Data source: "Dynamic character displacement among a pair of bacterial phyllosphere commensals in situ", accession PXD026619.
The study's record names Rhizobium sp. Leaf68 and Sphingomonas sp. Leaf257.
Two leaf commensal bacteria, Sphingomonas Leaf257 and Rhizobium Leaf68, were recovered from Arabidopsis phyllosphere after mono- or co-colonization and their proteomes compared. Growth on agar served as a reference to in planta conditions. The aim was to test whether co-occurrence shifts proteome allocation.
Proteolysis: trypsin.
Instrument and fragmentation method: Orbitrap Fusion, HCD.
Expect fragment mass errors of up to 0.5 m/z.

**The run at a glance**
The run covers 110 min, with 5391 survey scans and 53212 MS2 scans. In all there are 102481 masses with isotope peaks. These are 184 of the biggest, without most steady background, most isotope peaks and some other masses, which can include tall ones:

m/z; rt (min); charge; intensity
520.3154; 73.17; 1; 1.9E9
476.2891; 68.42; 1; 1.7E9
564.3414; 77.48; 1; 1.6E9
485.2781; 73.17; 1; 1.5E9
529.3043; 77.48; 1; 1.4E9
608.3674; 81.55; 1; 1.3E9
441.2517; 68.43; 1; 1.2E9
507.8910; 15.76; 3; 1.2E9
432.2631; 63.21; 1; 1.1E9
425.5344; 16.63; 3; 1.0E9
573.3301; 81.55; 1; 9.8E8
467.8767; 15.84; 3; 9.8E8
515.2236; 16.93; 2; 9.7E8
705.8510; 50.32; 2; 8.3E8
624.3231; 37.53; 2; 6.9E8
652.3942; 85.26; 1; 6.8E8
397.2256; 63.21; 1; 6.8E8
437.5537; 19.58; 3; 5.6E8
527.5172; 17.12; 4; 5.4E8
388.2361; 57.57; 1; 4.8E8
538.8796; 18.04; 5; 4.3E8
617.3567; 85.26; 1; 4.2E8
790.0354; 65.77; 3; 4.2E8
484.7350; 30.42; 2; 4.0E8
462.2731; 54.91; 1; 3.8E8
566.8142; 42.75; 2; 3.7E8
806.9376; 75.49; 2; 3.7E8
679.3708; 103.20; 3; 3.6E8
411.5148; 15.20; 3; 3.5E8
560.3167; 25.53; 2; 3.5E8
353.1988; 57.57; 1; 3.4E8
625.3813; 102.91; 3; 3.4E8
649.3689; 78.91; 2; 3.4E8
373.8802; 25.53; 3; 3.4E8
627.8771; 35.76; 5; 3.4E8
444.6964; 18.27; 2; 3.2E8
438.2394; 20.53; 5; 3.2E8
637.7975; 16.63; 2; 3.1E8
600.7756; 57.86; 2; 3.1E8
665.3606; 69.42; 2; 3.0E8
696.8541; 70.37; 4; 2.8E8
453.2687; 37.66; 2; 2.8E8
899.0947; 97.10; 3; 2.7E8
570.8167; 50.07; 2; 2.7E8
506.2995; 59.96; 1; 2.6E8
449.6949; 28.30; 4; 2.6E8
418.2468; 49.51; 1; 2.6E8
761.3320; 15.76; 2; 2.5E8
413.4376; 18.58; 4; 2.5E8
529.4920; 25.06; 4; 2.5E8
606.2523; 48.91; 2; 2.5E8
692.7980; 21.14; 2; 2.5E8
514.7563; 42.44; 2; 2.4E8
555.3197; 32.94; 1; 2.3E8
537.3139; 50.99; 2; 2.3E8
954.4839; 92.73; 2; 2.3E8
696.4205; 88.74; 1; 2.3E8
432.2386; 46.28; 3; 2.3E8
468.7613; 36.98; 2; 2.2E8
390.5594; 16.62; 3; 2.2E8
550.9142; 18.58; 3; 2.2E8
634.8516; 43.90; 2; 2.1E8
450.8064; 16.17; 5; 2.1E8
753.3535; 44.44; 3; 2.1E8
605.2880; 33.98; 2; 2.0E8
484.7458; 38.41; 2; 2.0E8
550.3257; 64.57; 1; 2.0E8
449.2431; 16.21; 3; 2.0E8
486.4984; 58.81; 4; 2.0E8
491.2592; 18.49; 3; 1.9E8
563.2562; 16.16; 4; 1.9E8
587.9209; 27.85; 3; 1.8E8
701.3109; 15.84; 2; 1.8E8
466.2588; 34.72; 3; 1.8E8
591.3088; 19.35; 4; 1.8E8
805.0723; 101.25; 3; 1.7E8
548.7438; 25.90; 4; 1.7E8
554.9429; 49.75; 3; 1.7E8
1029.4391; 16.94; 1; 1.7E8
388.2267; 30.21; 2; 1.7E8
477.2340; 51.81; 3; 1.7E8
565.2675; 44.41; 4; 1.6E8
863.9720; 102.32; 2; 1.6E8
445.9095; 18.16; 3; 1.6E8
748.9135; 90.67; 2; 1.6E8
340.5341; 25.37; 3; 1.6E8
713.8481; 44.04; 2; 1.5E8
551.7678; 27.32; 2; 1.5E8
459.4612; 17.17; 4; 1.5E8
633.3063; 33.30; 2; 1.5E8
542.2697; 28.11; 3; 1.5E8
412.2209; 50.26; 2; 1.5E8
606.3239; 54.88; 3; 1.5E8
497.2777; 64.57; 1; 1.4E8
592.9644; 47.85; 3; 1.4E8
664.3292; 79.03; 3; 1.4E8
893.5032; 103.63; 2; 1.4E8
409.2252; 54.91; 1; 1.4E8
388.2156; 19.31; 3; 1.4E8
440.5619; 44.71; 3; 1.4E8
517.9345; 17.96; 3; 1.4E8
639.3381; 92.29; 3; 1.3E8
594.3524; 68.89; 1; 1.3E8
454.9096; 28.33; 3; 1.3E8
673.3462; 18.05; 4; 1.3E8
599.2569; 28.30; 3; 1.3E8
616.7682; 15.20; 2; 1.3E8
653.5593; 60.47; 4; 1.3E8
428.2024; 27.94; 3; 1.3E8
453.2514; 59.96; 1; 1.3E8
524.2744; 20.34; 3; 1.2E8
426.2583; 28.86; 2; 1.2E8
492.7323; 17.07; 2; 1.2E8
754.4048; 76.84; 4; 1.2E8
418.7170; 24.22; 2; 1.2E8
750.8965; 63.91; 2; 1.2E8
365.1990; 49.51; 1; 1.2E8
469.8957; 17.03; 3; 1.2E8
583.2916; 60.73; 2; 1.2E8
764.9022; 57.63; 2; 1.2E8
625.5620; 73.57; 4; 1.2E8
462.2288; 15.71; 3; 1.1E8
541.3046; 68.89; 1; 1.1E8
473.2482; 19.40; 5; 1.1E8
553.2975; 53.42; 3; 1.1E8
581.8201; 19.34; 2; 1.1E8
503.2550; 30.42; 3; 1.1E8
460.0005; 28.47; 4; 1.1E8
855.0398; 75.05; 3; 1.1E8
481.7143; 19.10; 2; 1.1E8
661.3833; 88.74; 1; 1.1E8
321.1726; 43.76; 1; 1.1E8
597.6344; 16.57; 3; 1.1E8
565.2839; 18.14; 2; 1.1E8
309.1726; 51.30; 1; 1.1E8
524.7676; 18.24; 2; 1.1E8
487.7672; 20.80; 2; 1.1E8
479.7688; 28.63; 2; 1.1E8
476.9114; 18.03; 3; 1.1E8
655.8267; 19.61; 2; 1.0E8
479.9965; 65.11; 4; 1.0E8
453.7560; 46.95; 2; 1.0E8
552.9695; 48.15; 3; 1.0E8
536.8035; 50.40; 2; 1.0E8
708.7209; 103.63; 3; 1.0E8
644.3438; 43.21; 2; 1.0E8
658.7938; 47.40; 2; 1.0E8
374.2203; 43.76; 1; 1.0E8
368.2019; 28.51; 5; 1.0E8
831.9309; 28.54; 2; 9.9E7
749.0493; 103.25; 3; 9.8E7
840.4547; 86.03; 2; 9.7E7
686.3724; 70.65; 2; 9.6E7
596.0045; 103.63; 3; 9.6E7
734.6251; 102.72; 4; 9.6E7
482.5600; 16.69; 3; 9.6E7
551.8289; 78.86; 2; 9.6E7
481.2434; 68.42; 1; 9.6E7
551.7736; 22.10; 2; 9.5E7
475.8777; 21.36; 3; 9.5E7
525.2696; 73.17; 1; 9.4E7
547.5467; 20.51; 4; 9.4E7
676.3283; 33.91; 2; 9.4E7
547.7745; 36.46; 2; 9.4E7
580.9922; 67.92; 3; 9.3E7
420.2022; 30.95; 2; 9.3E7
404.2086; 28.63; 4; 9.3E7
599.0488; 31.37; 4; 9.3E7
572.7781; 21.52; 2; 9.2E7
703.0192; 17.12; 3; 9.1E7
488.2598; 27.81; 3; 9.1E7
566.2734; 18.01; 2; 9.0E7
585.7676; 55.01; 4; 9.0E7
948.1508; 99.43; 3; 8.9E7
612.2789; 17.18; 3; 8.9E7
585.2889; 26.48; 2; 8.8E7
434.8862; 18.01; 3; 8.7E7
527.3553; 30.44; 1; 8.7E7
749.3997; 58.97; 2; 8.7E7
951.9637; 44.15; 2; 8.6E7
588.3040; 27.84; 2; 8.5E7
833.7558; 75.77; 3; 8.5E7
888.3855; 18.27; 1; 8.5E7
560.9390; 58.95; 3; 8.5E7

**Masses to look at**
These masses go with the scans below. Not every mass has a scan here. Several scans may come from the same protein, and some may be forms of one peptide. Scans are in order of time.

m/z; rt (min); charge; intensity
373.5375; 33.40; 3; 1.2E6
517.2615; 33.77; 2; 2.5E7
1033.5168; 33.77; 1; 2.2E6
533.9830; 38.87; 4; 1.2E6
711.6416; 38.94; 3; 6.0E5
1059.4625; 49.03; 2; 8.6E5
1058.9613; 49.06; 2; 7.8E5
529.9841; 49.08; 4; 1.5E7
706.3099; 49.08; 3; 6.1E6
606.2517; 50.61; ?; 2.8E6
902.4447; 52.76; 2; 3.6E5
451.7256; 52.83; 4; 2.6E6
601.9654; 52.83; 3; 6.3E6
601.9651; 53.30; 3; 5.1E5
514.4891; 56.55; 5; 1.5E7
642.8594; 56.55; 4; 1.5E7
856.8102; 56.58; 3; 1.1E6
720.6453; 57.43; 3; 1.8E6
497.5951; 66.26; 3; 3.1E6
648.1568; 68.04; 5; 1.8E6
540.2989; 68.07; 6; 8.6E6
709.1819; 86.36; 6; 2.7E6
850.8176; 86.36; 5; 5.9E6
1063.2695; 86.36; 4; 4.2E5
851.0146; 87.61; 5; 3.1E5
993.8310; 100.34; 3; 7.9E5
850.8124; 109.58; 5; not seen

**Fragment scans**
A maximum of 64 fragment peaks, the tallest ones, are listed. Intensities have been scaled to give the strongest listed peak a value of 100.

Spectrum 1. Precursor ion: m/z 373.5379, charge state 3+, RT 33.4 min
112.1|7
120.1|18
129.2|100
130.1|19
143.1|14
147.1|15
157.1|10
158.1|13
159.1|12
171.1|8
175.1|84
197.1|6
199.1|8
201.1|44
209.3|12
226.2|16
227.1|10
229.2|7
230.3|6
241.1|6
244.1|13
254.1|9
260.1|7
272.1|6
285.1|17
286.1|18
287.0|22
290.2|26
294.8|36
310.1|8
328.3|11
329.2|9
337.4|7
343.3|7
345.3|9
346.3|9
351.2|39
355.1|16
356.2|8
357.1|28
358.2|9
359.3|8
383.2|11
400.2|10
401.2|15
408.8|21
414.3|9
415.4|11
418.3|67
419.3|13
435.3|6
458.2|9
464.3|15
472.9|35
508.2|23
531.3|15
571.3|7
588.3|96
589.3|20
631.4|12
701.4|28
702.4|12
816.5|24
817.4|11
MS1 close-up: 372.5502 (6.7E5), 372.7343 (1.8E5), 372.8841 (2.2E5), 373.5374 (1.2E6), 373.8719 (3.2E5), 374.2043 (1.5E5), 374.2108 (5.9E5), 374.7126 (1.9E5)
Peaks accounted for:
  147.1 a1
  157.1 y1-H2O
  175.1 y1 or b1
  197.1 y5 3+
  272.1 y2-H2O
  290.2 y2
  294.8 y5 2+ or b5 2+
  351.2 y6 2+ or b6 2+
  401.2 b3-NH3 or y3-NH3
  408.8 y7 2+
  415.4 b7 2+
  418.3 y3
  419.3 y3 13C
  472.9 b8 2+ or y8 2+
  531.3 b4 or y4
  588.3 y5 or b5
  701.4 b6 or y6
  816.5 y7
  817.4 y7 13C
Ranking:
1. (carb)-MKDIGIKDR, probability 90%
From: Succinate dehydrogenase flavoprotein subunit (HKX05_09385, A0A7Y7QTB3, Sphingomonas sanguinis)

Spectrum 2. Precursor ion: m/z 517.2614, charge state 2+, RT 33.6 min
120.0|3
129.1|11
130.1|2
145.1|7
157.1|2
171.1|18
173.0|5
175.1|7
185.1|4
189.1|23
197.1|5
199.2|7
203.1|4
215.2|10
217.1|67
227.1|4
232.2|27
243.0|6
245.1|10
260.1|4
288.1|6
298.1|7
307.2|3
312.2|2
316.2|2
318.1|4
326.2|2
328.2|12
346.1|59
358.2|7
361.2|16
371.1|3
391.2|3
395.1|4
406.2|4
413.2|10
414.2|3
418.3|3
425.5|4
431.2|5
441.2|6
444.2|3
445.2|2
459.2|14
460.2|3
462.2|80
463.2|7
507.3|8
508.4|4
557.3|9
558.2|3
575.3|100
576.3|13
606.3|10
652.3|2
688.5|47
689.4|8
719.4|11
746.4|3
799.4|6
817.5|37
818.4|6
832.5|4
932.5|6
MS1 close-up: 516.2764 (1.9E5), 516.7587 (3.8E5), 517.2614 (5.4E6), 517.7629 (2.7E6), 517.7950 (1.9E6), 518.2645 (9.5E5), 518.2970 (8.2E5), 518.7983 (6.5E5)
Peaks accounted for:
  175.1 y1
  189.1 a2
  199.2 b2-H2O
  215.2 y2-NH3
  217.1 b2
  232.2 y2
  288.1 y5 2+
  318.1 a3
  328.2 b3-H2O
  346.1 b3
  361.2 y3
  431.2 a4
  441.2 b4-H2O
  444.2 y4-H2O
  459.2 b4
  460.2 b4 13C
  462.2 y4
  463.2 y4 13C
  557.3 y5-H2O
  575.3 y5
  576.3 y5 13C
  688.5 y6
  689.4 y6 13C
  799.4 y7-H2O
  817.5 y7
  818.4 y7 13C
  932.5 y8
Ranking:
1. TDELLTEGR, probability 99%
From: Succinate dehydrogenase flavoprotein subunit (HKX05_09385, A0A7Y7QTB3, Sphingomonas sanguinis)

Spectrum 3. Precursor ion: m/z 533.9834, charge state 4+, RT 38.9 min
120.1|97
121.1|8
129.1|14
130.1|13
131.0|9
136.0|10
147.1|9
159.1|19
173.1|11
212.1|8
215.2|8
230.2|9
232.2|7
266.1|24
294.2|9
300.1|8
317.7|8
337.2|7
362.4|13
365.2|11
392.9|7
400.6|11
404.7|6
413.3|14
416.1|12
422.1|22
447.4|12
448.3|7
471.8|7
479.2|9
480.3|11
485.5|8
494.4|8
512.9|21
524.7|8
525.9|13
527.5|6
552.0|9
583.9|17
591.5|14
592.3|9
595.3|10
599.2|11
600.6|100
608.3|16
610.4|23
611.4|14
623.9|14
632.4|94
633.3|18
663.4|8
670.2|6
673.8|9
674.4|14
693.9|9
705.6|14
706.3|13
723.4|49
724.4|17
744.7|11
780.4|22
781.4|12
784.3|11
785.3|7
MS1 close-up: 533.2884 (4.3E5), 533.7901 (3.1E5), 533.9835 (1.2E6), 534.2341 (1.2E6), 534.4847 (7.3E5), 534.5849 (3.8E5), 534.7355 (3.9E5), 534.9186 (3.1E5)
Peaks accounted for:
  120.1 Imm-F
  129.1 b2
  147.1 y1
  159.1 Imm-W
  266.1 b3
  294.2 y2
  337.2 a4
  365.2 b4
  479.2 b5
  480.3 y3
  583.9 y9 2+
  608.3 b6
  632.4 y10 2+
  706.3 b7-NH3 or y11 2+
  723.4 b7
  724.4 b7 13C
  780.4 y6
  781.4 y6 13C
Ranking:
1. GAHVNEDFPDRDDANWM(ox)K, probability 99%
From: Succinate dehydrogenase flavoprotein subunit (HKX05_09385, A0A7Y7QTB3, Sphingomonas sanguinis)

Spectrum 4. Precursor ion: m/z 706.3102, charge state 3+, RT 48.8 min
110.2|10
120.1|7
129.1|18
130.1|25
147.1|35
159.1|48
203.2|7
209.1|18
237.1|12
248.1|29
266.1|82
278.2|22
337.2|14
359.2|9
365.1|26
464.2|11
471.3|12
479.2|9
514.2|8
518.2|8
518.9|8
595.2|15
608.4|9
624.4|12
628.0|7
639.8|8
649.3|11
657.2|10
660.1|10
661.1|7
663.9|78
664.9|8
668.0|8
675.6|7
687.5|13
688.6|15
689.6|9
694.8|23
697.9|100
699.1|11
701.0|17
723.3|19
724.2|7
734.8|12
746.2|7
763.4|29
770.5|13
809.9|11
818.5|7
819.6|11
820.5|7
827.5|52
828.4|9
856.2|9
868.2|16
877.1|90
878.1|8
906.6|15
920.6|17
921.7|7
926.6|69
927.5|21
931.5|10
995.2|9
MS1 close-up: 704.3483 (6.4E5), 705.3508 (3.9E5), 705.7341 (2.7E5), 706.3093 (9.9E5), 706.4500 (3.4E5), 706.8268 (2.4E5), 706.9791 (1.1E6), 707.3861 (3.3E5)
Against scan 3, the neutral mass is about 16.00 Da lighter. Recurring here: scan 3's b2, b3, b4, b5, b7 and y1. Shifted by that mass, divided by the ion's charge: that scan's y2 to 278.2, y3 to 464.2, y10 2+ to 624.4.
Peaks accounted for:
  110.2 Imm-H
  120.1 Imm-F
  129.1 b2
  130.1 y1-NH3
  147.1 y1
  159.1 Imm-W
  248.1 b3-H2O
  266.1 b3
  278.2 y2
  337.2 a4
  365.1 b4
  464.2 y3
  479.2 b5
  514.2 b14 3+
  518.2 y8 2+
  624.4 y10 2+
  649.3 y5
  663.9 y16 3+
  687.5 y17 3+
  697.9 y11 2+
  723.3 b7
  724.2 b7 13C
  734.8 b13 2+
  770.5 b14 2+
  818.5 b15-H2O 2+
  827.5 b15 2+
  877.1 y14 2+
  920.6 b16 2+
  926.6 y15 2+
  995.2 y16 2+
Ranking:
1. GAHVNEDFPDRDDANWMK, probability 99%
From: Succinate dehydrogenase flavoprotein subunit (HKX05_09385, A0A7Y7QTB3, Sphingomonas sanguinis)

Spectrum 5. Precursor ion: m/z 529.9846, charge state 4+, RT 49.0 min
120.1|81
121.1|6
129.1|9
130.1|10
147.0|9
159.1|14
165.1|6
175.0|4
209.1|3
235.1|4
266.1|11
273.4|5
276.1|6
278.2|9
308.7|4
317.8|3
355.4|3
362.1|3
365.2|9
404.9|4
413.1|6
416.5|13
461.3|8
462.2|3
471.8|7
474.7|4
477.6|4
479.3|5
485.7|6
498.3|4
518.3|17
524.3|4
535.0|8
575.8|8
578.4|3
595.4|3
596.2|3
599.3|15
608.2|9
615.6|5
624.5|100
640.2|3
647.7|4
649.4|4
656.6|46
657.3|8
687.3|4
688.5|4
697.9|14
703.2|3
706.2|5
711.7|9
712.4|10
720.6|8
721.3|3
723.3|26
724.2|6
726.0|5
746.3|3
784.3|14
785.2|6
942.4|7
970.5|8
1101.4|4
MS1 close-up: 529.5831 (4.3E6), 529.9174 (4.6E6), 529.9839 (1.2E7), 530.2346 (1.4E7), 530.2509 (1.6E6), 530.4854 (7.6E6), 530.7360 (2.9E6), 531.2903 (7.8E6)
The same neutral mass as scan 4, at another charge and at about the same time. Shared peaks include that scan's b5, b7, y1, y2, y5, y8 2+, y10 2+ and y11 2+.
Peaks accounted for:
  120.1 Imm-F
  129.1 b2 or y1-H2O
  130.1 y1-NH3
  147.0 y1
  159.1 Imm-W
  266.1 b3
  278.2 y2
  362.1 b7 2+
  365.2 b4
  416.5 y10 3+
  461.3 b5-H2O
  479.3 b5
  518.3 y8 2+
  575.8 y9 2+
  608.2 b6
  624.5 y10 2+
  649.4 y5
  697.9 y11 2+
  706.2 b7-NH3
  723.3 b7
  724.2 b7 13C
Ranking:
1. GAHVNEDFPDRDDANWMK, probability 99%
From: Succinate dehydrogenase flavoprotein subunit (HKX05_09385, A0A7Y7QTB3, Sphingomonas sanguinis)

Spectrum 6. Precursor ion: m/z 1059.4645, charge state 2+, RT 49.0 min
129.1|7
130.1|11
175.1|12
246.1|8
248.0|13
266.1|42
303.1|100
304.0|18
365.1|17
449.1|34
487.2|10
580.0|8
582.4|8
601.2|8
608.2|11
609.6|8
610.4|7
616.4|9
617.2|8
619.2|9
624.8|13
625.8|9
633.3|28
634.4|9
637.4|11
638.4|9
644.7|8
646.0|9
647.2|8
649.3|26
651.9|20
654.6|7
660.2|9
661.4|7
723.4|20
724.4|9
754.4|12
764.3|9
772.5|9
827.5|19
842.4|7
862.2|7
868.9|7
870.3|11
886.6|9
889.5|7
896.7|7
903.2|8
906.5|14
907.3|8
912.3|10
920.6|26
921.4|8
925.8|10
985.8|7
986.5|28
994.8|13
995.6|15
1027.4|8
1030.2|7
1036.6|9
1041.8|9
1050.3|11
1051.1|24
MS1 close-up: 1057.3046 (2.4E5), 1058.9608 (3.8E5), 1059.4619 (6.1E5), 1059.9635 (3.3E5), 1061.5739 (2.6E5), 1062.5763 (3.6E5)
Peaks accounted for:
  130.1 y1-NH3
  248.0 b3-H2O
  266.1 b3
  365.1 b4
  608.2 b6
  649.3 y5
  723.4 b7
  724.4 b7 13C
  764.3 y6
  842.4 a8
  862.2 y7-NH3
  870.3 b8
Ranking:
1. GAHVNEDFPDRDDANWMK as its M+1 isotope, probability 99%
From: Succinate dehydrogenase flavoprotein subunit (HKX05_09385, A0A7Y7QTB3, Sphingomonas sanguinis)

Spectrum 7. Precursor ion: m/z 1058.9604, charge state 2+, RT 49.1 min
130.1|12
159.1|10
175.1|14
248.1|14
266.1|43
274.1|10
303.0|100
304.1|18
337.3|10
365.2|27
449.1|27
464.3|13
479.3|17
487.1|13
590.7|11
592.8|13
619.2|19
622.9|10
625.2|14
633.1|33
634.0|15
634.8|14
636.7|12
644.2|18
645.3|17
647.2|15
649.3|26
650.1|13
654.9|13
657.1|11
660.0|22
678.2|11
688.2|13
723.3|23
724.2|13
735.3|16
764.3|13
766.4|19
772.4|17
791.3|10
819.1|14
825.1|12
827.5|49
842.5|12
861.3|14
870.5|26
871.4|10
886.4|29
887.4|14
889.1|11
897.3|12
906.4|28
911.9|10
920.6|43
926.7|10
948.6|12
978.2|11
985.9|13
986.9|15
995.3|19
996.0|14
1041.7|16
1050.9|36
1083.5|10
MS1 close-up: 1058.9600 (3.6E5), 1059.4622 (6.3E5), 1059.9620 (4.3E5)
The same neutral mass as scan 4, at another charge and at about the same time. Recurring here: that scan's b3, b4, b5, b7, b15 2+, b16 2+, y3 and y5.
Peaks accounted for:
  130.1 y1-NH3
  159.1 Imm-W
  248.1 b3-H2O
  266.1 b3
  337.3 a4
  365.2 b4
  464.3 y3
  479.3 b5
  649.3 y5
  723.3 b7
  724.2 b7 13C
  764.3 y6
  827.5 b15 2+
  842.5 a8
  861.3 y7-H2O
  870.5 b8
  871.4 b8 13C
  920.6 b16 2+
  1050.9 precursor-NH3 2+
Ranking:
1. GAHVNEDFPDRDDANWMK, probability 99%
From: Succinate dehydrogenase flavoprotein subunit (HKX05_09385, A0A7Y7QTB3, Sphingomonas sanguinis)

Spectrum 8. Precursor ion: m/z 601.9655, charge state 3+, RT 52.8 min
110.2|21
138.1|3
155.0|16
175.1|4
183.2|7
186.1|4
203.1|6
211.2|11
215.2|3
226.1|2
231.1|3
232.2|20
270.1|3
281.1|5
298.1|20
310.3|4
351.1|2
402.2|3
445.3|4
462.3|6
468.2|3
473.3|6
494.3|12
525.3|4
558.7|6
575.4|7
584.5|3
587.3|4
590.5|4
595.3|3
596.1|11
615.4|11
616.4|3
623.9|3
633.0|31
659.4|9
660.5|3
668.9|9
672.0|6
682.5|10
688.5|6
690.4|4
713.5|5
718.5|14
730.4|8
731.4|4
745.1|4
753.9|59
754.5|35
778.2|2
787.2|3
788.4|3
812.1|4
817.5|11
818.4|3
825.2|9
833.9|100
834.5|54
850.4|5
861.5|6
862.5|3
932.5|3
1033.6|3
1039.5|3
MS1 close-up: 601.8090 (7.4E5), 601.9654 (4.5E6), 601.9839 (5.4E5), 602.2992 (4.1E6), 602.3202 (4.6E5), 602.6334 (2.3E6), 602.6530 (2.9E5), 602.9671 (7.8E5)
Relative to scan 2, the neutral mass is about 770.37 Da heavier. The peaks in common include scan 2's y1, y2, y4, y5, y6, y7 and y8.
Peaks accounted for:
  110.2 Imm-H
  175.1 y1
  215.2 y2-NH3
  232.2 y2
  270.1 a2
  298.1 b2
  351.1 b3-H2O
  462.3 y4
  468.2 b4
  494.3 b8 2+
  575.4 y5
  595.3 y10 2+
  596.1 precursor-H2O 3+
  615.4 b5 or b10 2+
  668.9 y11 2+
  672.0 b11 2+
  688.5 y6
  718.5 y12 2+
  753.9 y13 2+
  787.2 b13 2+
  817.5 y7
  818.4 y7 13C
  825.2 y14-H2O 2+
  833.9 y14 2+
  932.5 y8
  1033.6 y9
Ranking:
1. HC(cam)AVFRTDELLTEGR, probability 99%
From: Succinate dehydrogenase flavoprotein subunit (HKX05_09385, A0A7Y7QTB3, Sphingomonas sanguinis)

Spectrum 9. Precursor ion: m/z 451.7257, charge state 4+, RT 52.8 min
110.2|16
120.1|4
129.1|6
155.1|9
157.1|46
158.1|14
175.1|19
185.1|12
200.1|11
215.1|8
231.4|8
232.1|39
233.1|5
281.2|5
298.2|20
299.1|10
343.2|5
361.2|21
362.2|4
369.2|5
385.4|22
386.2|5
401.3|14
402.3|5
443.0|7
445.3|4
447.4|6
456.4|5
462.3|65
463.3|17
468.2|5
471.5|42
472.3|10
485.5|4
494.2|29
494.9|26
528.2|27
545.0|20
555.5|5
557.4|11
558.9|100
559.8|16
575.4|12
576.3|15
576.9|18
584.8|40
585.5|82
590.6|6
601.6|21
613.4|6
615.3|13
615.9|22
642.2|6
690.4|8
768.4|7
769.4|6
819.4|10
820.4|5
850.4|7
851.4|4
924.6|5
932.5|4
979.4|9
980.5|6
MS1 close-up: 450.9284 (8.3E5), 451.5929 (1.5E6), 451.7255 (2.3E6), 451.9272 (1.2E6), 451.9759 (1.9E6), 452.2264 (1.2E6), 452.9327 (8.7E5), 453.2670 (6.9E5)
The same neutral mass as scan 8, at another charge and at about the same time. Recurring here: scan 8's b2, b4, b8 2+, y1, y2, y4, y5 and y8.
Peaks accounted for:
  120.1 Imm-F
  157.1 y1-H2O
  175.1 y1
  185.1 b3 2+
  215.1 y2-NH3
  232.1 y2
  298.2 b2
  343.2 y3-H2O
  361.2 y3
  362.2 y3 13C
  369.2 b3
  445.3 y4-NH3
  462.3 y4
  463.3 y4 13C
  468.2 b4
  494.2 b8 2+
  557.4 y5-H2O
  558.9 b9 2+
  575.4 y5
  615.3 b5 or b10 2+
  932.5 y8
Ranking:
1. HC(cam)AVFRTDELLTEGR, probability 99%
From: Succinate dehydrogenase flavoprotein subunit (HKX05_09385, A0A7Y7QTB3, Sphingomonas sanguinis)

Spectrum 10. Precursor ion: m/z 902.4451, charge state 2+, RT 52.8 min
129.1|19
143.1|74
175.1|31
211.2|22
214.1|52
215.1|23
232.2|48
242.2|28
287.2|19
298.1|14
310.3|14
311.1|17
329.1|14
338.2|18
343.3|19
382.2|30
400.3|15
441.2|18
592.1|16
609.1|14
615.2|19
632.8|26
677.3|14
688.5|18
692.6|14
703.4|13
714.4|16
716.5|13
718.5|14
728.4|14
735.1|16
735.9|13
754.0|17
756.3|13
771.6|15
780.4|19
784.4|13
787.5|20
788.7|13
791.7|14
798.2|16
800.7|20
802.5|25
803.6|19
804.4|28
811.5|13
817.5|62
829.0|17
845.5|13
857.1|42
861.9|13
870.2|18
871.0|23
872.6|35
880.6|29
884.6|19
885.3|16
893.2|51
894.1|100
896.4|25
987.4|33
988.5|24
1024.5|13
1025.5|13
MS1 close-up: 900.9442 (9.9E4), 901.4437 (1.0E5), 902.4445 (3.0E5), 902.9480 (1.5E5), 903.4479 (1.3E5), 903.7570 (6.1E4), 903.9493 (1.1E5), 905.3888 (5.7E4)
Same neutral mass as scan 8, at another charge and at about the same time. Shared peaks include scan 8's b2, y1, y2, y6, y7, y12 2+ and y13 2+.
Peaks accounted for:
  175.1 y1
  214.1 y2-H2O
  232.2 y2
  298.1 b2
  615.2 b5
  688.5 y6
  718.5 y12 2+
  754.0 y13 2+
  817.5 y7
  872.6 b7
  893.2 precursor-H2O 2+
  987.4 b8
  988.5 b8 13C
Ranking:
1. HC(cam)AVFRTDELLTEGR, probability 99%
From: Succinate dehydrogenase flavoprotein subunit (HKX05_09385, A0A7Y7QTB3, Sphingomonas sanguinis)

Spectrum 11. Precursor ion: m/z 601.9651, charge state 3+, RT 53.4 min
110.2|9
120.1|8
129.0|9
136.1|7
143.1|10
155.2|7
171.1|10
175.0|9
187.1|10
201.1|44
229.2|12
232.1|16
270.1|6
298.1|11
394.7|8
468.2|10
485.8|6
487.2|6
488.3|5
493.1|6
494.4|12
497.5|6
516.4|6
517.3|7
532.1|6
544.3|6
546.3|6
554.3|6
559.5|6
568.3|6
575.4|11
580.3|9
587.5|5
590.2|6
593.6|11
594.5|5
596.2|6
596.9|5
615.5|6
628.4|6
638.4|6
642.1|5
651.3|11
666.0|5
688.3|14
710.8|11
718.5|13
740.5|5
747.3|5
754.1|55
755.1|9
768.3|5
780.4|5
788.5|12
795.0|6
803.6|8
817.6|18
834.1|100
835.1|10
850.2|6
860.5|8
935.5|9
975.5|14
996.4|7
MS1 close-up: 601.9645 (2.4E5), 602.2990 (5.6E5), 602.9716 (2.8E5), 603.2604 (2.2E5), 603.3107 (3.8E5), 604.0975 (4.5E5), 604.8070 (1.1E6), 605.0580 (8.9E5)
The same neutral mass as scan 9, at another charge. The peaks in common include scan 9's b2, b4, b8 2+, y1, y2 and y5.
Peaks accounted for:
  110.2 Imm-H
  120.1 Imm-F
  175.0 y1
  232.1 y2
  270.1 a2
  298.1 b2
  468.2 b4
  494.4 b8 2+
  517.3 y9 2+
  575.4 y5
  615.5 b10 2+
  688.3 y6
  718.5 y12 2+
  754.1 y13 2+
  817.6 y7
  834.1 y14 2+
Ranking:
1. HC(cam)AVFRTDELLTEGR, probability 99%
From: Succinate dehydrogenase flavoprotein subunit (HKX05_09385, A0A7Y7QTB3, Sphingomonas sanguinis)

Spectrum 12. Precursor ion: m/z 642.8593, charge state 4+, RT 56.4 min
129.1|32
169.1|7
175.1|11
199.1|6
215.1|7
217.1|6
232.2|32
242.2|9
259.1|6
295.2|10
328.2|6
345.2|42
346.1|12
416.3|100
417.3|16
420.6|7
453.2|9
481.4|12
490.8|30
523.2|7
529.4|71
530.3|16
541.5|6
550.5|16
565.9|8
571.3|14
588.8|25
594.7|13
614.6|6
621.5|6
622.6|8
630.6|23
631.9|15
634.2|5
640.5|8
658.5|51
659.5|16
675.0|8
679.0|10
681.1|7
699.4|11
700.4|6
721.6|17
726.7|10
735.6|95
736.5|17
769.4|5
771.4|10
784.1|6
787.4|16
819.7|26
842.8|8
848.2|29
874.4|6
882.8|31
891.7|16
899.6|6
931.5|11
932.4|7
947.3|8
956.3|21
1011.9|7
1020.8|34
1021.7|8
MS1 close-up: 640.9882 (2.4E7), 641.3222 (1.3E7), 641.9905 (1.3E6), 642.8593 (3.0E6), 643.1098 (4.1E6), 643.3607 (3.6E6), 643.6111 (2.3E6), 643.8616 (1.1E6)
Peaks accounted for:
  175.1 y1
  215.1 y2-NH3
  232.2 y2
  242.2 b2
  328.2 y3-NH3
  345.2 y3
  416.3 y4
  417.3 y4 13C
  453.2 b13 3+
  490.8 b14 3+
  529.4 y5
  530.3 y5 13C
  550.5 y11 2+
  565.9 b17 3+
  571.3 b5
  594.7 b18 3+ or b11 2+
  621.5 b12-H2O 2+
  630.6 b12 2+
  640.5 y6-H2O
  658.5 y6
  659.5 y6 13C
  679.0 b13 2+
  699.4 b6
  700.4 b6 13C
  735.6 b14 2+
  769.4 y7-H2O
  784.1 b15 2+
  787.4 y7
  819.7 b16 2+
  848.2 b17 2+
  874.4 y8
  882.8 b18-H2O 2+
  891.7 b18 2+
  931.5 y9
  932.4 y9 13C
  956.3 b19 2+
  1020.8 b20 2+
Ranking:
1. IKDTLKPGTPHAPLPAGSEELALGR, probability 99%
From: Succinate dehydrogenase flavoprotein subunit (HKX05_09385, A0A7Y7QTB3, Sphingomonas sanguinis)

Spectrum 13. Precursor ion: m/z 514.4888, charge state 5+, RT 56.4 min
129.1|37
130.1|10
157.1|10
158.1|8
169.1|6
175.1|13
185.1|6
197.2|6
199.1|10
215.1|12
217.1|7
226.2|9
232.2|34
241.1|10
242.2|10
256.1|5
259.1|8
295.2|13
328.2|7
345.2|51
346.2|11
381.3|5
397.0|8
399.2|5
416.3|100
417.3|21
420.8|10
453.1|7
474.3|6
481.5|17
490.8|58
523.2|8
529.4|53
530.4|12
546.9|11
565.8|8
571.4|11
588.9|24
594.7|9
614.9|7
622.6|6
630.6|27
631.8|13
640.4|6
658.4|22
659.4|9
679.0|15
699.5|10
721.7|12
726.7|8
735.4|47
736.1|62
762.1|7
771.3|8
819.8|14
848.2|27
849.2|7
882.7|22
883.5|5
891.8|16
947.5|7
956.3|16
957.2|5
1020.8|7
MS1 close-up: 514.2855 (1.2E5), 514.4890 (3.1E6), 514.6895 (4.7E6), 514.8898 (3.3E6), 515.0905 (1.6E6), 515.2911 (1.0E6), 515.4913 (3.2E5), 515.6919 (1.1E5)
Same neutral mass as scan 12, at another charge and at about the same time. Recurring here: scan 12's b19 2+, b20 2+, y1, y2, y3, y4, y5 and y6.
Peaks accounted for:
  157.1 y1-H2O
  175.1 y1
  215.1 y2-NH3
  232.2 y2
  328.2 y3-NH3
  345.2 y3
  416.3 y4
  417.3 y4 13C
  420.8 b12 3+
  490.8 b14 3+
  523.2 b15 3+
  529.4 y5
  530.4 y5 13C
  546.9 b16 3+
  571.4 b5
  594.7 b18 3+ or b11 2+
  630.6 b12 2+
  640.4 y6-H2O
  658.4 y6
  659.4 y6 13C
  679.0 b13 2+
  699.5 b6
  735.4 b14 2+
  819.8 b16 2+
  848.2 b17 2+
  882.7 b18-H2O 2+
  891.8 b18 2+
  956.3 b19 2+
  1020.8 b20 2+
Ranking:
1. IKDTLKPGTPHAPLPAGSEELALGR, probability 98%
From: Succinate dehydrogenase flavoprotein subunit (HKX05_09385, A0A7Y7QTB3, Sphingomonas sanguinis)

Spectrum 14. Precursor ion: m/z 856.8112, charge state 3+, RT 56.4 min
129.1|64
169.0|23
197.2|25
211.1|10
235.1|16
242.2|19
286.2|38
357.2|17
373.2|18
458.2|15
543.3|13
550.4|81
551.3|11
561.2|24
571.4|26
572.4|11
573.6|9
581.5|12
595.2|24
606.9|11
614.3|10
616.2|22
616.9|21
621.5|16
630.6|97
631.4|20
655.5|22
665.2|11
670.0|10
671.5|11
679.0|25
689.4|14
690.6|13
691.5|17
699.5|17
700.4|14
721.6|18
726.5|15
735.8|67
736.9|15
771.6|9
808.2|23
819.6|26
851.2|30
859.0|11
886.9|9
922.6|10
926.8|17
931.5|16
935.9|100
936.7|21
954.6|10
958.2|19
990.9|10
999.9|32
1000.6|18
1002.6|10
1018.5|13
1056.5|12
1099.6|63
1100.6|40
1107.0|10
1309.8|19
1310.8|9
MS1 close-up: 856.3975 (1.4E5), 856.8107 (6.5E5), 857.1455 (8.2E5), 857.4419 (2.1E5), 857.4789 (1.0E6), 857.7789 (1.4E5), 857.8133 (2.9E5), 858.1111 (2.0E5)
Same neutral mass as scan 12, at another charge and at about the same time. The peaks in common include that scan's b5, b6, b12 2+, b13 2+, b14 2+, b16 2+, y9 and y11 2+.
Peaks accounted for:
  242.2 b2
  286.2 b5 2+
  357.2 b3
  458.2 b4
  550.4 y11 2+
  571.4 b5
  572.4 b5 13C
  595.2 b11 2+ or b18 3+
  606.9 y12 2+
  621.5 b12-H2O 2+
  630.6 b12 2+
  655.5 y13 2+
  670.0 b13-H2O 2+
  671.5 a6
  679.0 b13 2+
  699.5 b6
  726.5 b14-H2O 2+
  735.8 b14 2+
  808.2 y16 2+
  819.6 b16 2+
  851.2 precursor-H2O 3+
  886.9 y18 2+
  931.5 y9
  935.9 y19 2+
  954.6 b9
  999.9 y20 2+
  1002.6 y10
  1056.5 y21 2+
  1099.6 y11
  1100.6 y11 13C
  1107.0 y22 2+
  1309.8 y13
  1310.8 y13 13C
Ranking:
1. IKDTLKPGTPHAPLPAGSEELALGR, probability 99%
From: Succinate dehydrogenase flavoprotein subunit (HKX05_09385, A0A7Y7QTB3, Sphingomonas sanguinis)

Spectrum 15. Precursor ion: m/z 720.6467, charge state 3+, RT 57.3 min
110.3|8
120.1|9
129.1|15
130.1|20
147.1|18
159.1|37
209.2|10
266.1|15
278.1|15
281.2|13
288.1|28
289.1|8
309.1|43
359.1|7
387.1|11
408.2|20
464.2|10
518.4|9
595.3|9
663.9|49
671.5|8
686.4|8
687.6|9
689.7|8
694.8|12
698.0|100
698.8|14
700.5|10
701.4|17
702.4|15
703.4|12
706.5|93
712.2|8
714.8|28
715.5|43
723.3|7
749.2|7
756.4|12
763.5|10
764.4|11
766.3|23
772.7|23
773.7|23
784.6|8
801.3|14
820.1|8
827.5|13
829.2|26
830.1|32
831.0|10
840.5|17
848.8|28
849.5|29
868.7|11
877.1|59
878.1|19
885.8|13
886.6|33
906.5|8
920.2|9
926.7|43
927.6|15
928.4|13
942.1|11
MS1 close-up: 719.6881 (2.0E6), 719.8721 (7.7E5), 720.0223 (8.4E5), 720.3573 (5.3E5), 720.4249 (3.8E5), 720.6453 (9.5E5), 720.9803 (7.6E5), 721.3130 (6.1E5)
Against scan 5, the neutral mass is about 43.01 Da heavier. The peaks in common include scan 5's y1, y2, y8 2+ and y11 2+. Moved by the same mass: scan 5's b3 to 309.1, b4 to 408.2, b7 to 766.3.
Peaks accounted for:
  110.3 Imm-H
  120.1 Imm-F
  129.1 y1-H2O
  130.1 y1-NH3
  147.1 y1
  159.1 Imm-W
  278.1 y2
  281.2 a3
  309.1 b3
  408.2 b4
  464.2 y3
  518.4 y8 2+
  663.9 y16 3+
  687.6 y17 3+
  698.0 y11 2+
  714.8 precursor-H2O 3+
  749.2 b7-NH3
  756.4 b13 2+
  764.4 y6
  766.3 b7
  820.1 y13 2+
  848.8 b15 2+
  877.1 y14 2+
  926.7 y15 2+
  942.1 b16 2+
Ranking:
1. (carb)-GAHVNEDFPDRDDANWMK, probability 80%
2. anything else, probability 20%
From: Succinate dehydrogenase flavoprotein subunit (HKX05_09385, A0A7Y7QTB3, Sphingomonas sanguinis), if the peptide is right

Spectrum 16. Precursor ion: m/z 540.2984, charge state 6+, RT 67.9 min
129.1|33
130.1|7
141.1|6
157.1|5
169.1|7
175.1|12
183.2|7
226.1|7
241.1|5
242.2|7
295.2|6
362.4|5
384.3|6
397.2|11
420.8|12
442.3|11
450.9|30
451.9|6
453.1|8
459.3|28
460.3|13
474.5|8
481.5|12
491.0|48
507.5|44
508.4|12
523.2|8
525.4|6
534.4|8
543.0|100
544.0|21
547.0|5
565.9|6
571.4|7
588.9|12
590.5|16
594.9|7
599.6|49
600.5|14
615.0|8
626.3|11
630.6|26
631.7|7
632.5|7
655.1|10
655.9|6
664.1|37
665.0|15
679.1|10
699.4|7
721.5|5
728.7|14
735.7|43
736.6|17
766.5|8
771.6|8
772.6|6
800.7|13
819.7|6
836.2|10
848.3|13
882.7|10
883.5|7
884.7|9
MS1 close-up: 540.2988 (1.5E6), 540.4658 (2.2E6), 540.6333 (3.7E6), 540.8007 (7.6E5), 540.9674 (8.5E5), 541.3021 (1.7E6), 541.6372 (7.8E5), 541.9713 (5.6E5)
Compared with scan 14, the neutral mass is about 668.33 Da heavier. Recurring here: scan 14's b2, b5, b6, b12 2+, b13 2+, b14 2+ and b16 2+. Shifted by that mass, divided by the ion's charge: scan 14's y11 2+ to 884.7 (y16 2+ here).
Peaks accounted for:
  157.1 y1-H2O
  175.1 y1
  242.2 b2
  442.3 y3-NH3
  450.9 y7 2+
  459.3 y3
  507.5 y8 2+
  543.0 y9 2+
  571.4 b5
  599.6 y10 2+
  630.6 b12 2+
  664.1 y11 2+
  679.1 b13 2+
  699.4 b6
  728.7 y12 2+
  735.7 b14 2+
  800.7 y14 2+
  819.7 b16 2+
  836.2 y15 2+
  848.3 b17 2+
  884.7 y16 2+
Ranking:
1. IKDTLKPGTPHAPLPAGSEELALGRLDHFR, probability 99%
From: Succinate dehydrogenase flavoprotein subunit (HKX05_09385, A0A7Y7QTB3, Sphingomonas sanguinis)

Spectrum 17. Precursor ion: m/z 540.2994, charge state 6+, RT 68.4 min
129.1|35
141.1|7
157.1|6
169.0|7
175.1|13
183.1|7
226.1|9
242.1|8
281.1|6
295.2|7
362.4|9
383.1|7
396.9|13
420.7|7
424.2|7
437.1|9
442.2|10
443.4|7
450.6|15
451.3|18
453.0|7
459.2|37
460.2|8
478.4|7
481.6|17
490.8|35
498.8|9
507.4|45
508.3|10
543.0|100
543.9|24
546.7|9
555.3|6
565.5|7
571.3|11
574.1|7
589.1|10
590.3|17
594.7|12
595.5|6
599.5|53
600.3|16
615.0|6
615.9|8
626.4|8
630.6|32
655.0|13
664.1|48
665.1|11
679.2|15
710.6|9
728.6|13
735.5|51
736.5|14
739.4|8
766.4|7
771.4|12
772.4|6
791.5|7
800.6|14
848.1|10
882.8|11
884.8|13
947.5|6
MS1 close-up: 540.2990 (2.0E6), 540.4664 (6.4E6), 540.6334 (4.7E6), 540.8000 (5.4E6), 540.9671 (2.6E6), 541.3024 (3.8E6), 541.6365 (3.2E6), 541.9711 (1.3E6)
Same precursor as scan 16 and at about the same time. The peaks in common include scan 16's y3, y8 2+, y9 2+, y10 2+, y11 2+, y12 2+, y14 2+ and y16 2+.
Peaks accounted for:
  157.1 y1-H2O
  175.1 y1
  242.1 b2
  442.2 y3-NH3
  459.2 y3
  460.2 y3 13C
  507.4 y8 2+
  543.0 y9 2+
  571.3 b5
  594.7 b11 2+ or b18 3+
  599.5 y10 2+
  630.6 b12 2+
  664.1 y11 2+
  679.2 b13 2+
  728.6 y12 2+
  735.5 b14 2+
  800.6 y14 2+
  848.1 b17 2+
  884.8 y16 2+
Ranking:
1. IKDTLKPGTPHAPLPAGSEELALGRLDHFR, probability 99%
From: Succinate dehydrogenase flavoprotein subunit (HKX05_09385, A0A7Y7QTB3, Sphingomonas sanguinis)

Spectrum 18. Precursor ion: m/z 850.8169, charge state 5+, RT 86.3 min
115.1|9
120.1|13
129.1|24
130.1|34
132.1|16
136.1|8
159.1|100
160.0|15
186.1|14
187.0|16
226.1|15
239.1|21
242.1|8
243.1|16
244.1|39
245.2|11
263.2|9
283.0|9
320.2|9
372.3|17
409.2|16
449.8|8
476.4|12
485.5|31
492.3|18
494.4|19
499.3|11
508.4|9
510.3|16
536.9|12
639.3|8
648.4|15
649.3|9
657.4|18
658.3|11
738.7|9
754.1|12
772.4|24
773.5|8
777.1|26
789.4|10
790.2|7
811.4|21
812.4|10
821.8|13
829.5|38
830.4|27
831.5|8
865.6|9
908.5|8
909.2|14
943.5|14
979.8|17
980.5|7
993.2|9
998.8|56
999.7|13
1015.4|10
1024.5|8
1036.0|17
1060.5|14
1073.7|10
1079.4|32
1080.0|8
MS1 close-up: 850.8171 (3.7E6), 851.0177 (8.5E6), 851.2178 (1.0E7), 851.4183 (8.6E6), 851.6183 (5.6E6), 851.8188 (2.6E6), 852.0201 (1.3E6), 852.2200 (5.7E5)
Peaks accounted for:
  120.1 Imm-F
  129.1 y1-H2O
  130.1 y1-NH3
  136.1 Imm-Y
  159.1 Imm-W
  239.1 b2
  244.1 y2
  372.3 y3
  409.2 b4
  485.5 y4
  492.3 b5-H2O
  508.4 b9 2+
  510.3 b5
  536.9 b10 2+
  639.3 b6-H2O
  648.4 y5
  657.4 b6
  772.4 b7
  773.5 b7 13C
  811.4 b8-H2O
  812.4 b8-H2O 13C
  829.5 b8
  908.5 y22 3+
  998.8 y26 3+
  1015.4 b9
  1024.5 b20 2+
  1060.5 y28 3+
  1079.4 y29 3+
Ranking:
1. HTVATFDGWGGQGGGVEIDYRPVHDYTLTDDIEYIKPK, probability 99%
From: Succinate dehydrogenase flavoprotein subunit (HKX05_09385, A0A7Y7QTB3, Sphingomonas sanguinis)

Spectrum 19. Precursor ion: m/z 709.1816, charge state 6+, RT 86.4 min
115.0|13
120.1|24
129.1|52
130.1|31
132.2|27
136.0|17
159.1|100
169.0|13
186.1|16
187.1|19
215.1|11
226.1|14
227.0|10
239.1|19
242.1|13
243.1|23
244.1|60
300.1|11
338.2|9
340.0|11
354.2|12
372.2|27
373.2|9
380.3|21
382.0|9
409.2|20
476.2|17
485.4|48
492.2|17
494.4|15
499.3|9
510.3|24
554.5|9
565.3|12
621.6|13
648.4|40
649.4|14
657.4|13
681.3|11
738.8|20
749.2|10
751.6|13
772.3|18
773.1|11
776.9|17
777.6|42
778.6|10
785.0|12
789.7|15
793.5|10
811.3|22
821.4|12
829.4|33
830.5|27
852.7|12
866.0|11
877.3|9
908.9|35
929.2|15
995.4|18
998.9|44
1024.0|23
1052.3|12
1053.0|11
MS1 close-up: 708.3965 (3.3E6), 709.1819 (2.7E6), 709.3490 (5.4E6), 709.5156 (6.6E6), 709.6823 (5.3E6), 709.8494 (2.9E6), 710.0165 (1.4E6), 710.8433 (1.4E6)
The same neutral mass as scan 18, in a different charge state and at about the same time. Shared peaks include scan 18's b7, b8, y2, y3, y4, y5, y22 3+ and y26 3+.
Peaks accounted for:
  120.1 Imm-F
  129.1 y1-H2O
  136.0 Imm-Y
  159.1 Imm-W
  239.1 b2
  243.1 y4 2+
  244.1 y2
  338.2 b3
  354.2 y3-H2O
  372.2 y3
  373.2 y3 13C
  409.2 b4
  485.4 y4
  492.2 b5-H2O
  510.3 b5
  565.3 b11 2+
  648.4 y5
  649.4 y5 13C
  657.4 b6
  772.3 b7
  773.1 b7 13C
  811.3 b8-H2O
  829.4 b8
  908.9 y22 3+
  998.9 y26 3+
  1024.0 y17 2+
Ranking:
1. HTVATFDGWGGQGGGVEIDYRPVHDYTLTDDIEYIKPK, probability 90%
From: Succinate dehydrogenase flavoprotein subunit (HKX05_09385, A0A7Y7QTB3, Sphingomonas sanguinis)

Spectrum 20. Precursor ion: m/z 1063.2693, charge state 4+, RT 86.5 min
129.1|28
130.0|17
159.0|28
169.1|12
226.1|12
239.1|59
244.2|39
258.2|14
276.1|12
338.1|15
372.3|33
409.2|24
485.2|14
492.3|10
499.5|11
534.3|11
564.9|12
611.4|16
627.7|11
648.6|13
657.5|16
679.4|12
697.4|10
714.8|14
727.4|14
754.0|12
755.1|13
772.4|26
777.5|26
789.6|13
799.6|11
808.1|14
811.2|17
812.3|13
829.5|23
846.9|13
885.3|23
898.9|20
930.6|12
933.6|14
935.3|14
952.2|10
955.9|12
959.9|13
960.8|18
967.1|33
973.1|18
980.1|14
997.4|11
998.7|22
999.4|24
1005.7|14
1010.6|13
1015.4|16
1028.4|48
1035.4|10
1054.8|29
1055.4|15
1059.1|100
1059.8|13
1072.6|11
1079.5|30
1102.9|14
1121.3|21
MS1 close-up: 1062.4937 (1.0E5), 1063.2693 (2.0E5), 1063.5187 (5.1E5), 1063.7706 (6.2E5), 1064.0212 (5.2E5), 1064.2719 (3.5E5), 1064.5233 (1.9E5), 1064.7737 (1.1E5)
The same neutral mass as scan 18, at another charge and at about the same time. The peaks in common include scan 18's b2, b4, b7, b9, y2, y3, y4 and y29 3+.
Peaks accounted for:
  129.1 y1-H2O
  159.0 Imm-W
  239.1 b2
  244.2 y2
  338.1 b3
  372.3 y3
  409.2 b4
  485.2 y4
  611.4 y10 2+
  714.8 b15 2+
  772.4 b7
  777.5 y6
  960.8 y24 3+
  997.4 b9-H2O
  1005.7 y8
  1015.4 b9
  1059.1 precursor-H2O 4+
  1072.6 b10
  1079.5 y29 3+
Ranking:
1. HTVATFDGWGGQGGGVEIDYRPVHDYTLTDDIEYIKPK, probability 99%
From: Succinate dehydrogenase flavoprotein subunit (HKX05_09385, A0A7Y7QTB3, Sphingomonas sanguinis)

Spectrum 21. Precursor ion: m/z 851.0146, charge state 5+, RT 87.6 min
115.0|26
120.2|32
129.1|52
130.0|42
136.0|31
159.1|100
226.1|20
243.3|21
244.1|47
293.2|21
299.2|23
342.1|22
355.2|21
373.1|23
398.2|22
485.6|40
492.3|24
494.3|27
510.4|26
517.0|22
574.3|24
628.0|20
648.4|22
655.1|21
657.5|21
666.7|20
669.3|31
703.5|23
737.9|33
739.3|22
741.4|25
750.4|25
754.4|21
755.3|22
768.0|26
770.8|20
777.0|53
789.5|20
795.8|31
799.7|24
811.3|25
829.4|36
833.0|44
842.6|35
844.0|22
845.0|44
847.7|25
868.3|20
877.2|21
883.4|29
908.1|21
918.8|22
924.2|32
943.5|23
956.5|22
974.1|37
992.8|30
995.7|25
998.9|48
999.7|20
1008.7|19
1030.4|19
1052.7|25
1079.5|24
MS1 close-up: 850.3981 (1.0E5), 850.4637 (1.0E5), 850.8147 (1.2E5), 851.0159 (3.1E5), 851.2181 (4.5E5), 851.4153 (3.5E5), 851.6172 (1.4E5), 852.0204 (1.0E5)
Peaks accounted for:
  120.2 Imm-F
  129.1 y1-H2O
  136.0 Imm-Y
  159.1 Imm-W
  243.3 y4 2+
  244.1 y2
  355.2 y3-NH3
  485.6 y4
  492.3 b5-H2O
  510.4 b5
  648.4 y5
  657.5 b6
  754.4 b7-H2O
  768.0 b22 3+
  811.3 b8-H2O
  829.4 b8
  998.9 y26 3+
  1079.5 y29 3+
Ranking:
1. HTVATFDGWGGQGGGVEIDYRPVHDYTLTDDIEYIKPK as its M+1 isotope, probability 75%
2. HTVATFDGWGGQ(deam)GGGVEIDYRPVHDYTLTDDIEYIKPK, probability 10%
3. anything else, probability 15%
From: Succinate dehydrogenase flavoprotein subunit (HKX05_09385, A0A7Y7QTB3, Sphingomonas sanguinis)

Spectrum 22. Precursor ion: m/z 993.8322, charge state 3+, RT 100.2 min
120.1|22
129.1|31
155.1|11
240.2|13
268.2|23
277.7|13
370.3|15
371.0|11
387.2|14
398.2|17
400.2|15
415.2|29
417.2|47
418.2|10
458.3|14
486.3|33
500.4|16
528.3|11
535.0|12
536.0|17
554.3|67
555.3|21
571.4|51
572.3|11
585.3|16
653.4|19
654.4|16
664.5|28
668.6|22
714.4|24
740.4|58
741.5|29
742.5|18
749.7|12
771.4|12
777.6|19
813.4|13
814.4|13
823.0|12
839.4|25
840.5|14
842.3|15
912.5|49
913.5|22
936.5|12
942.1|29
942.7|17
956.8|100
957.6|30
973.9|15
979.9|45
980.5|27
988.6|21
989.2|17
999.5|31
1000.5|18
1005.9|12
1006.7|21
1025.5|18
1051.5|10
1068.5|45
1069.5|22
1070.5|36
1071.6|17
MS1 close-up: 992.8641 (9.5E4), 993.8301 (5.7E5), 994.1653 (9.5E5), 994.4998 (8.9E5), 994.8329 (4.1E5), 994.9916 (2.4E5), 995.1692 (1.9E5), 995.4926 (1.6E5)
Peaks accounted for:
  120.1 Imm-F
  129.1 a1
  268.2 b2-NH3
  400.2 b3
  417.2 y4
  418.2 y4 13C
  500.4 y9 2+
  535.0 b10 2+
  536.0 y10 2+
  554.3 y5
  555.3 y5 13C
  571.4 b5 or y11 2+
  653.4 y6
  664.5 y13 2+
  668.6 b13 2+
  740.4 y7
  741.5 y7 13C
  749.7 y15 2+
  777.6 b15 2+
  823.0 y16 2+
  839.4 y8
  840.5 y8 13C
  956.8 y19 2+
  999.5 y9
  1000.5 y9 13C
  1051.5 b10-NH3
  1068.5 b10
  1069.5 b10 13C
  1070.5 y10
  1071.6 y10 13C
Ranking:
1. (carb)-LKDGNPDSVVPGLFAVGEAAC(cam)VSVHGANR, probability 80%
2. anything else, probability 20%
From: Succinate dehydrogenase flavoprotein subunit (HKX05_09385, A0A7Y7QTB3, Sphingomonas sanguinis), if the peptide is right

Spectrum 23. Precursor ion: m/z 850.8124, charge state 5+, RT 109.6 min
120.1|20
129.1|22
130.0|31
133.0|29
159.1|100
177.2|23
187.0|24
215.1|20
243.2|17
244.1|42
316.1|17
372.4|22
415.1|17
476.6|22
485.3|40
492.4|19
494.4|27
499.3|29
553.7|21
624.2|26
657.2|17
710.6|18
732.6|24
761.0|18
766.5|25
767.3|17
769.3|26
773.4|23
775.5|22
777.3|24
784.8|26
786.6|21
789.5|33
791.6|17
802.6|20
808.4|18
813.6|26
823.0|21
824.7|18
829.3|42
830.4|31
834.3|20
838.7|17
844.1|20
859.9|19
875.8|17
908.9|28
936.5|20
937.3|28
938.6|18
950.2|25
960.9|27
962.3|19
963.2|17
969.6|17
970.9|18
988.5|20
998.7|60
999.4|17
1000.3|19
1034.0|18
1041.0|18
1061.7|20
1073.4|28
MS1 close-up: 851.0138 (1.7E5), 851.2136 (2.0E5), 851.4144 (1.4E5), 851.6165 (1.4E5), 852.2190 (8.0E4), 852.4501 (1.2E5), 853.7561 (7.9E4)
Same neutral mass as scan 19, at another charge, but 23 min later. Shared peaks include scan 19's b6, b8, y2, y3, y4, y4 2+ and y26 3+.
Peaks accounted for:
  120.1 Imm-F
  129.1 y1-H2O
  130.0 y1-NH3
  159.1 Imm-W
  243.2 y4 2+
  244.1 y2
  372.4 y3
  485.3 y4
  657.2 b6
  777.3 y6
  789.5 y19 3+
  829.3 b8
  988.5 y8-NH3
  998.7 y26 3+
Ranking:
1. HTVATFDGWGGQGGGVEIDYRPVHDYTLTDDIEYIKPK, probability 70%
2. anything else, probability 30%
From: Succinate dehydrogenase flavoprotein subunit (HKX05_09385, A0A7Y7QTB3, Sphingomonas sanguinis), if the peptide is right

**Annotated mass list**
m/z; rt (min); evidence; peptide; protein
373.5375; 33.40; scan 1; (carb)-MKDIGIKDR; Succinate dehydrogenase flavoprotein subunit (A0A7Y7QTB3)
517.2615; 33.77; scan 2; TDELLTEGR; Succinate dehydrogenase flavoprotein subunit (A0A7Y7QTB3)
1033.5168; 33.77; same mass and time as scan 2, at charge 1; TDELLTEGR; Succinate dehydrogenase flavoprotein subunit (A0A7Y7QTB3)
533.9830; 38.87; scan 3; GAHVNEDFPDRDDANWM(ox)K; Succinate dehydrogenase flavoprotein subunit (A0A7Y7QTB3)
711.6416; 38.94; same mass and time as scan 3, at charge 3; GAHVNEDFPDRDDANWM(ox)K; Succinate dehydrogenase flavoprotein subunit (A0A7Y7QTB3)
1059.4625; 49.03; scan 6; GAHVNEDFPDRDDANWMK as its M+1 isotope; Succinate dehydrogenase flavoprotein subunit (A0A7Y7QTB3)
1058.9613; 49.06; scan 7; GAHVNEDFPDRDDANWMK; Succinate dehydrogenase flavoprotein subunit (A0A7Y7QTB3)
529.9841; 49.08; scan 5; GAHVNEDFPDRDDANWMK; Succinate dehydrogenase flavoprotein subunit (A0A7Y7QTB3)
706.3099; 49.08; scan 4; GAHVNEDFPDRDDANWMK; Succinate dehydrogenase flavoprotein subunit (A0A7Y7QTB3)
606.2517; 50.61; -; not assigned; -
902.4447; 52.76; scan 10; HC(cam)AVFRTDELLTEGR; Succinate dehydrogenase flavoprotein subunit (A0A7Y7QTB3)
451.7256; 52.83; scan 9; HC(cam)AVFRTDELLTEGR; Succinate dehydrogenase flavoprotein subunit (A0A7Y7QTB3)
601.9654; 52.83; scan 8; HC(cam)AVFRTDELLTEGR; Succinate dehydrogenase flavoprotein subunit (A0A7Y7QTB3)
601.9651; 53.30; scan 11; HC(cam)AVFRTDELLTEGR; Succinate dehydrogenase flavoprotein subunit (A0A7Y7QTB3)
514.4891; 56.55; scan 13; IKDTLKPGTPHAPLPAGSEELALGR; Succinate dehydrogenase flavoprotein subunit (A0A7Y7QTB3)
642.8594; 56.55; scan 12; IKDTLKPGTPHAPLPAGSEELALGR; Succinate dehydrogenase flavoprotein subunit (A0A7Y7QTB3)
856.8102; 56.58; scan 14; IKDTLKPGTPHAPLPAGSEELALGR; Succinate dehydrogenase flavoprotein subunit (A0A7Y7QTB3)
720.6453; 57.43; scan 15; (carb)-GAHVNEDFPDRDDANWMK (uncertain); Succinate dehydrogenase flavoprotein subunit (A0A7Y7QTB3), if the peptide is right
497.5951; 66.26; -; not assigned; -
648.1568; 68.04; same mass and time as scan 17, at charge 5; IKDTLKPGTPHAPLPAGSEELALGRLDHFR; Succinate dehydrogenase flavoprotein subunit (A0A7Y7QTB3)
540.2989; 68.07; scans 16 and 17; IKDTLKPGTPHAPLPAGSEELALGRLDHFR; Succinate dehydrogenase flavoprotein subunit (A0A7Y7QTB3)
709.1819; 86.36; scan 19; HTVATFDGWGGQGGGVEIDYRPVHDYTLTDDIEYIKPK; Succinate dehydrogenase flavoprotein subunit (A0A7Y7QTB3)
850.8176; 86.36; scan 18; HTVATFDGWGGQGGGVEIDYRPVHDYTLTDDIEYIKPK; Succinate dehydrogenase flavoprotein subunit (A0A7Y7QTB3)
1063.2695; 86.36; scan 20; HTVATFDGWGGQGGGVEIDYRPVHDYTLTDDIEYIKPK; Succinate dehydrogenase flavoprotein subunit (A0A7Y7QTB3)
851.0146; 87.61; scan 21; HTVATFDGWGGQGGGVEIDYRPVHDYTLTDDIEYIKPK as its M+1 isotope (uncertain); Succinate dehydrogenase flavoprotein subunit (A0A7Y7QTB3)
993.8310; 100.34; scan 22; (carb)-LKDGNPDSVVPGLFAVGEAAC(cam)VSVHGANR (uncertain); Succinate dehydrogenase flavoprotein subunit (A0A7Y7QTB3), if the peptide is right
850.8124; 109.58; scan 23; HTVATFDGWGGQGGGVEIDYRPVHDYTLTDDIEYIKPK (uncertain); Succinate dehydrogenase flavoprotein subunit (A0A7Y7QTB3), if the peptide is right

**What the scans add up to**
- Scans 1, 2, 3, 4, 5, 6, 7, 8, 9, 10, 11, 12, 13, 14, 16, 17, 18, 19, 20 and 21: 7 peptides of Succinate dehydrogenase flavoprotein subunit (HKX05_09385, A0A7Y7QTB3, Sphingomonas sanguinis). These scans cover residues 424-453, 475-489, 499-507 and 543-598 of its 602 residues. Scans 15, 22 and 23 may belong here too.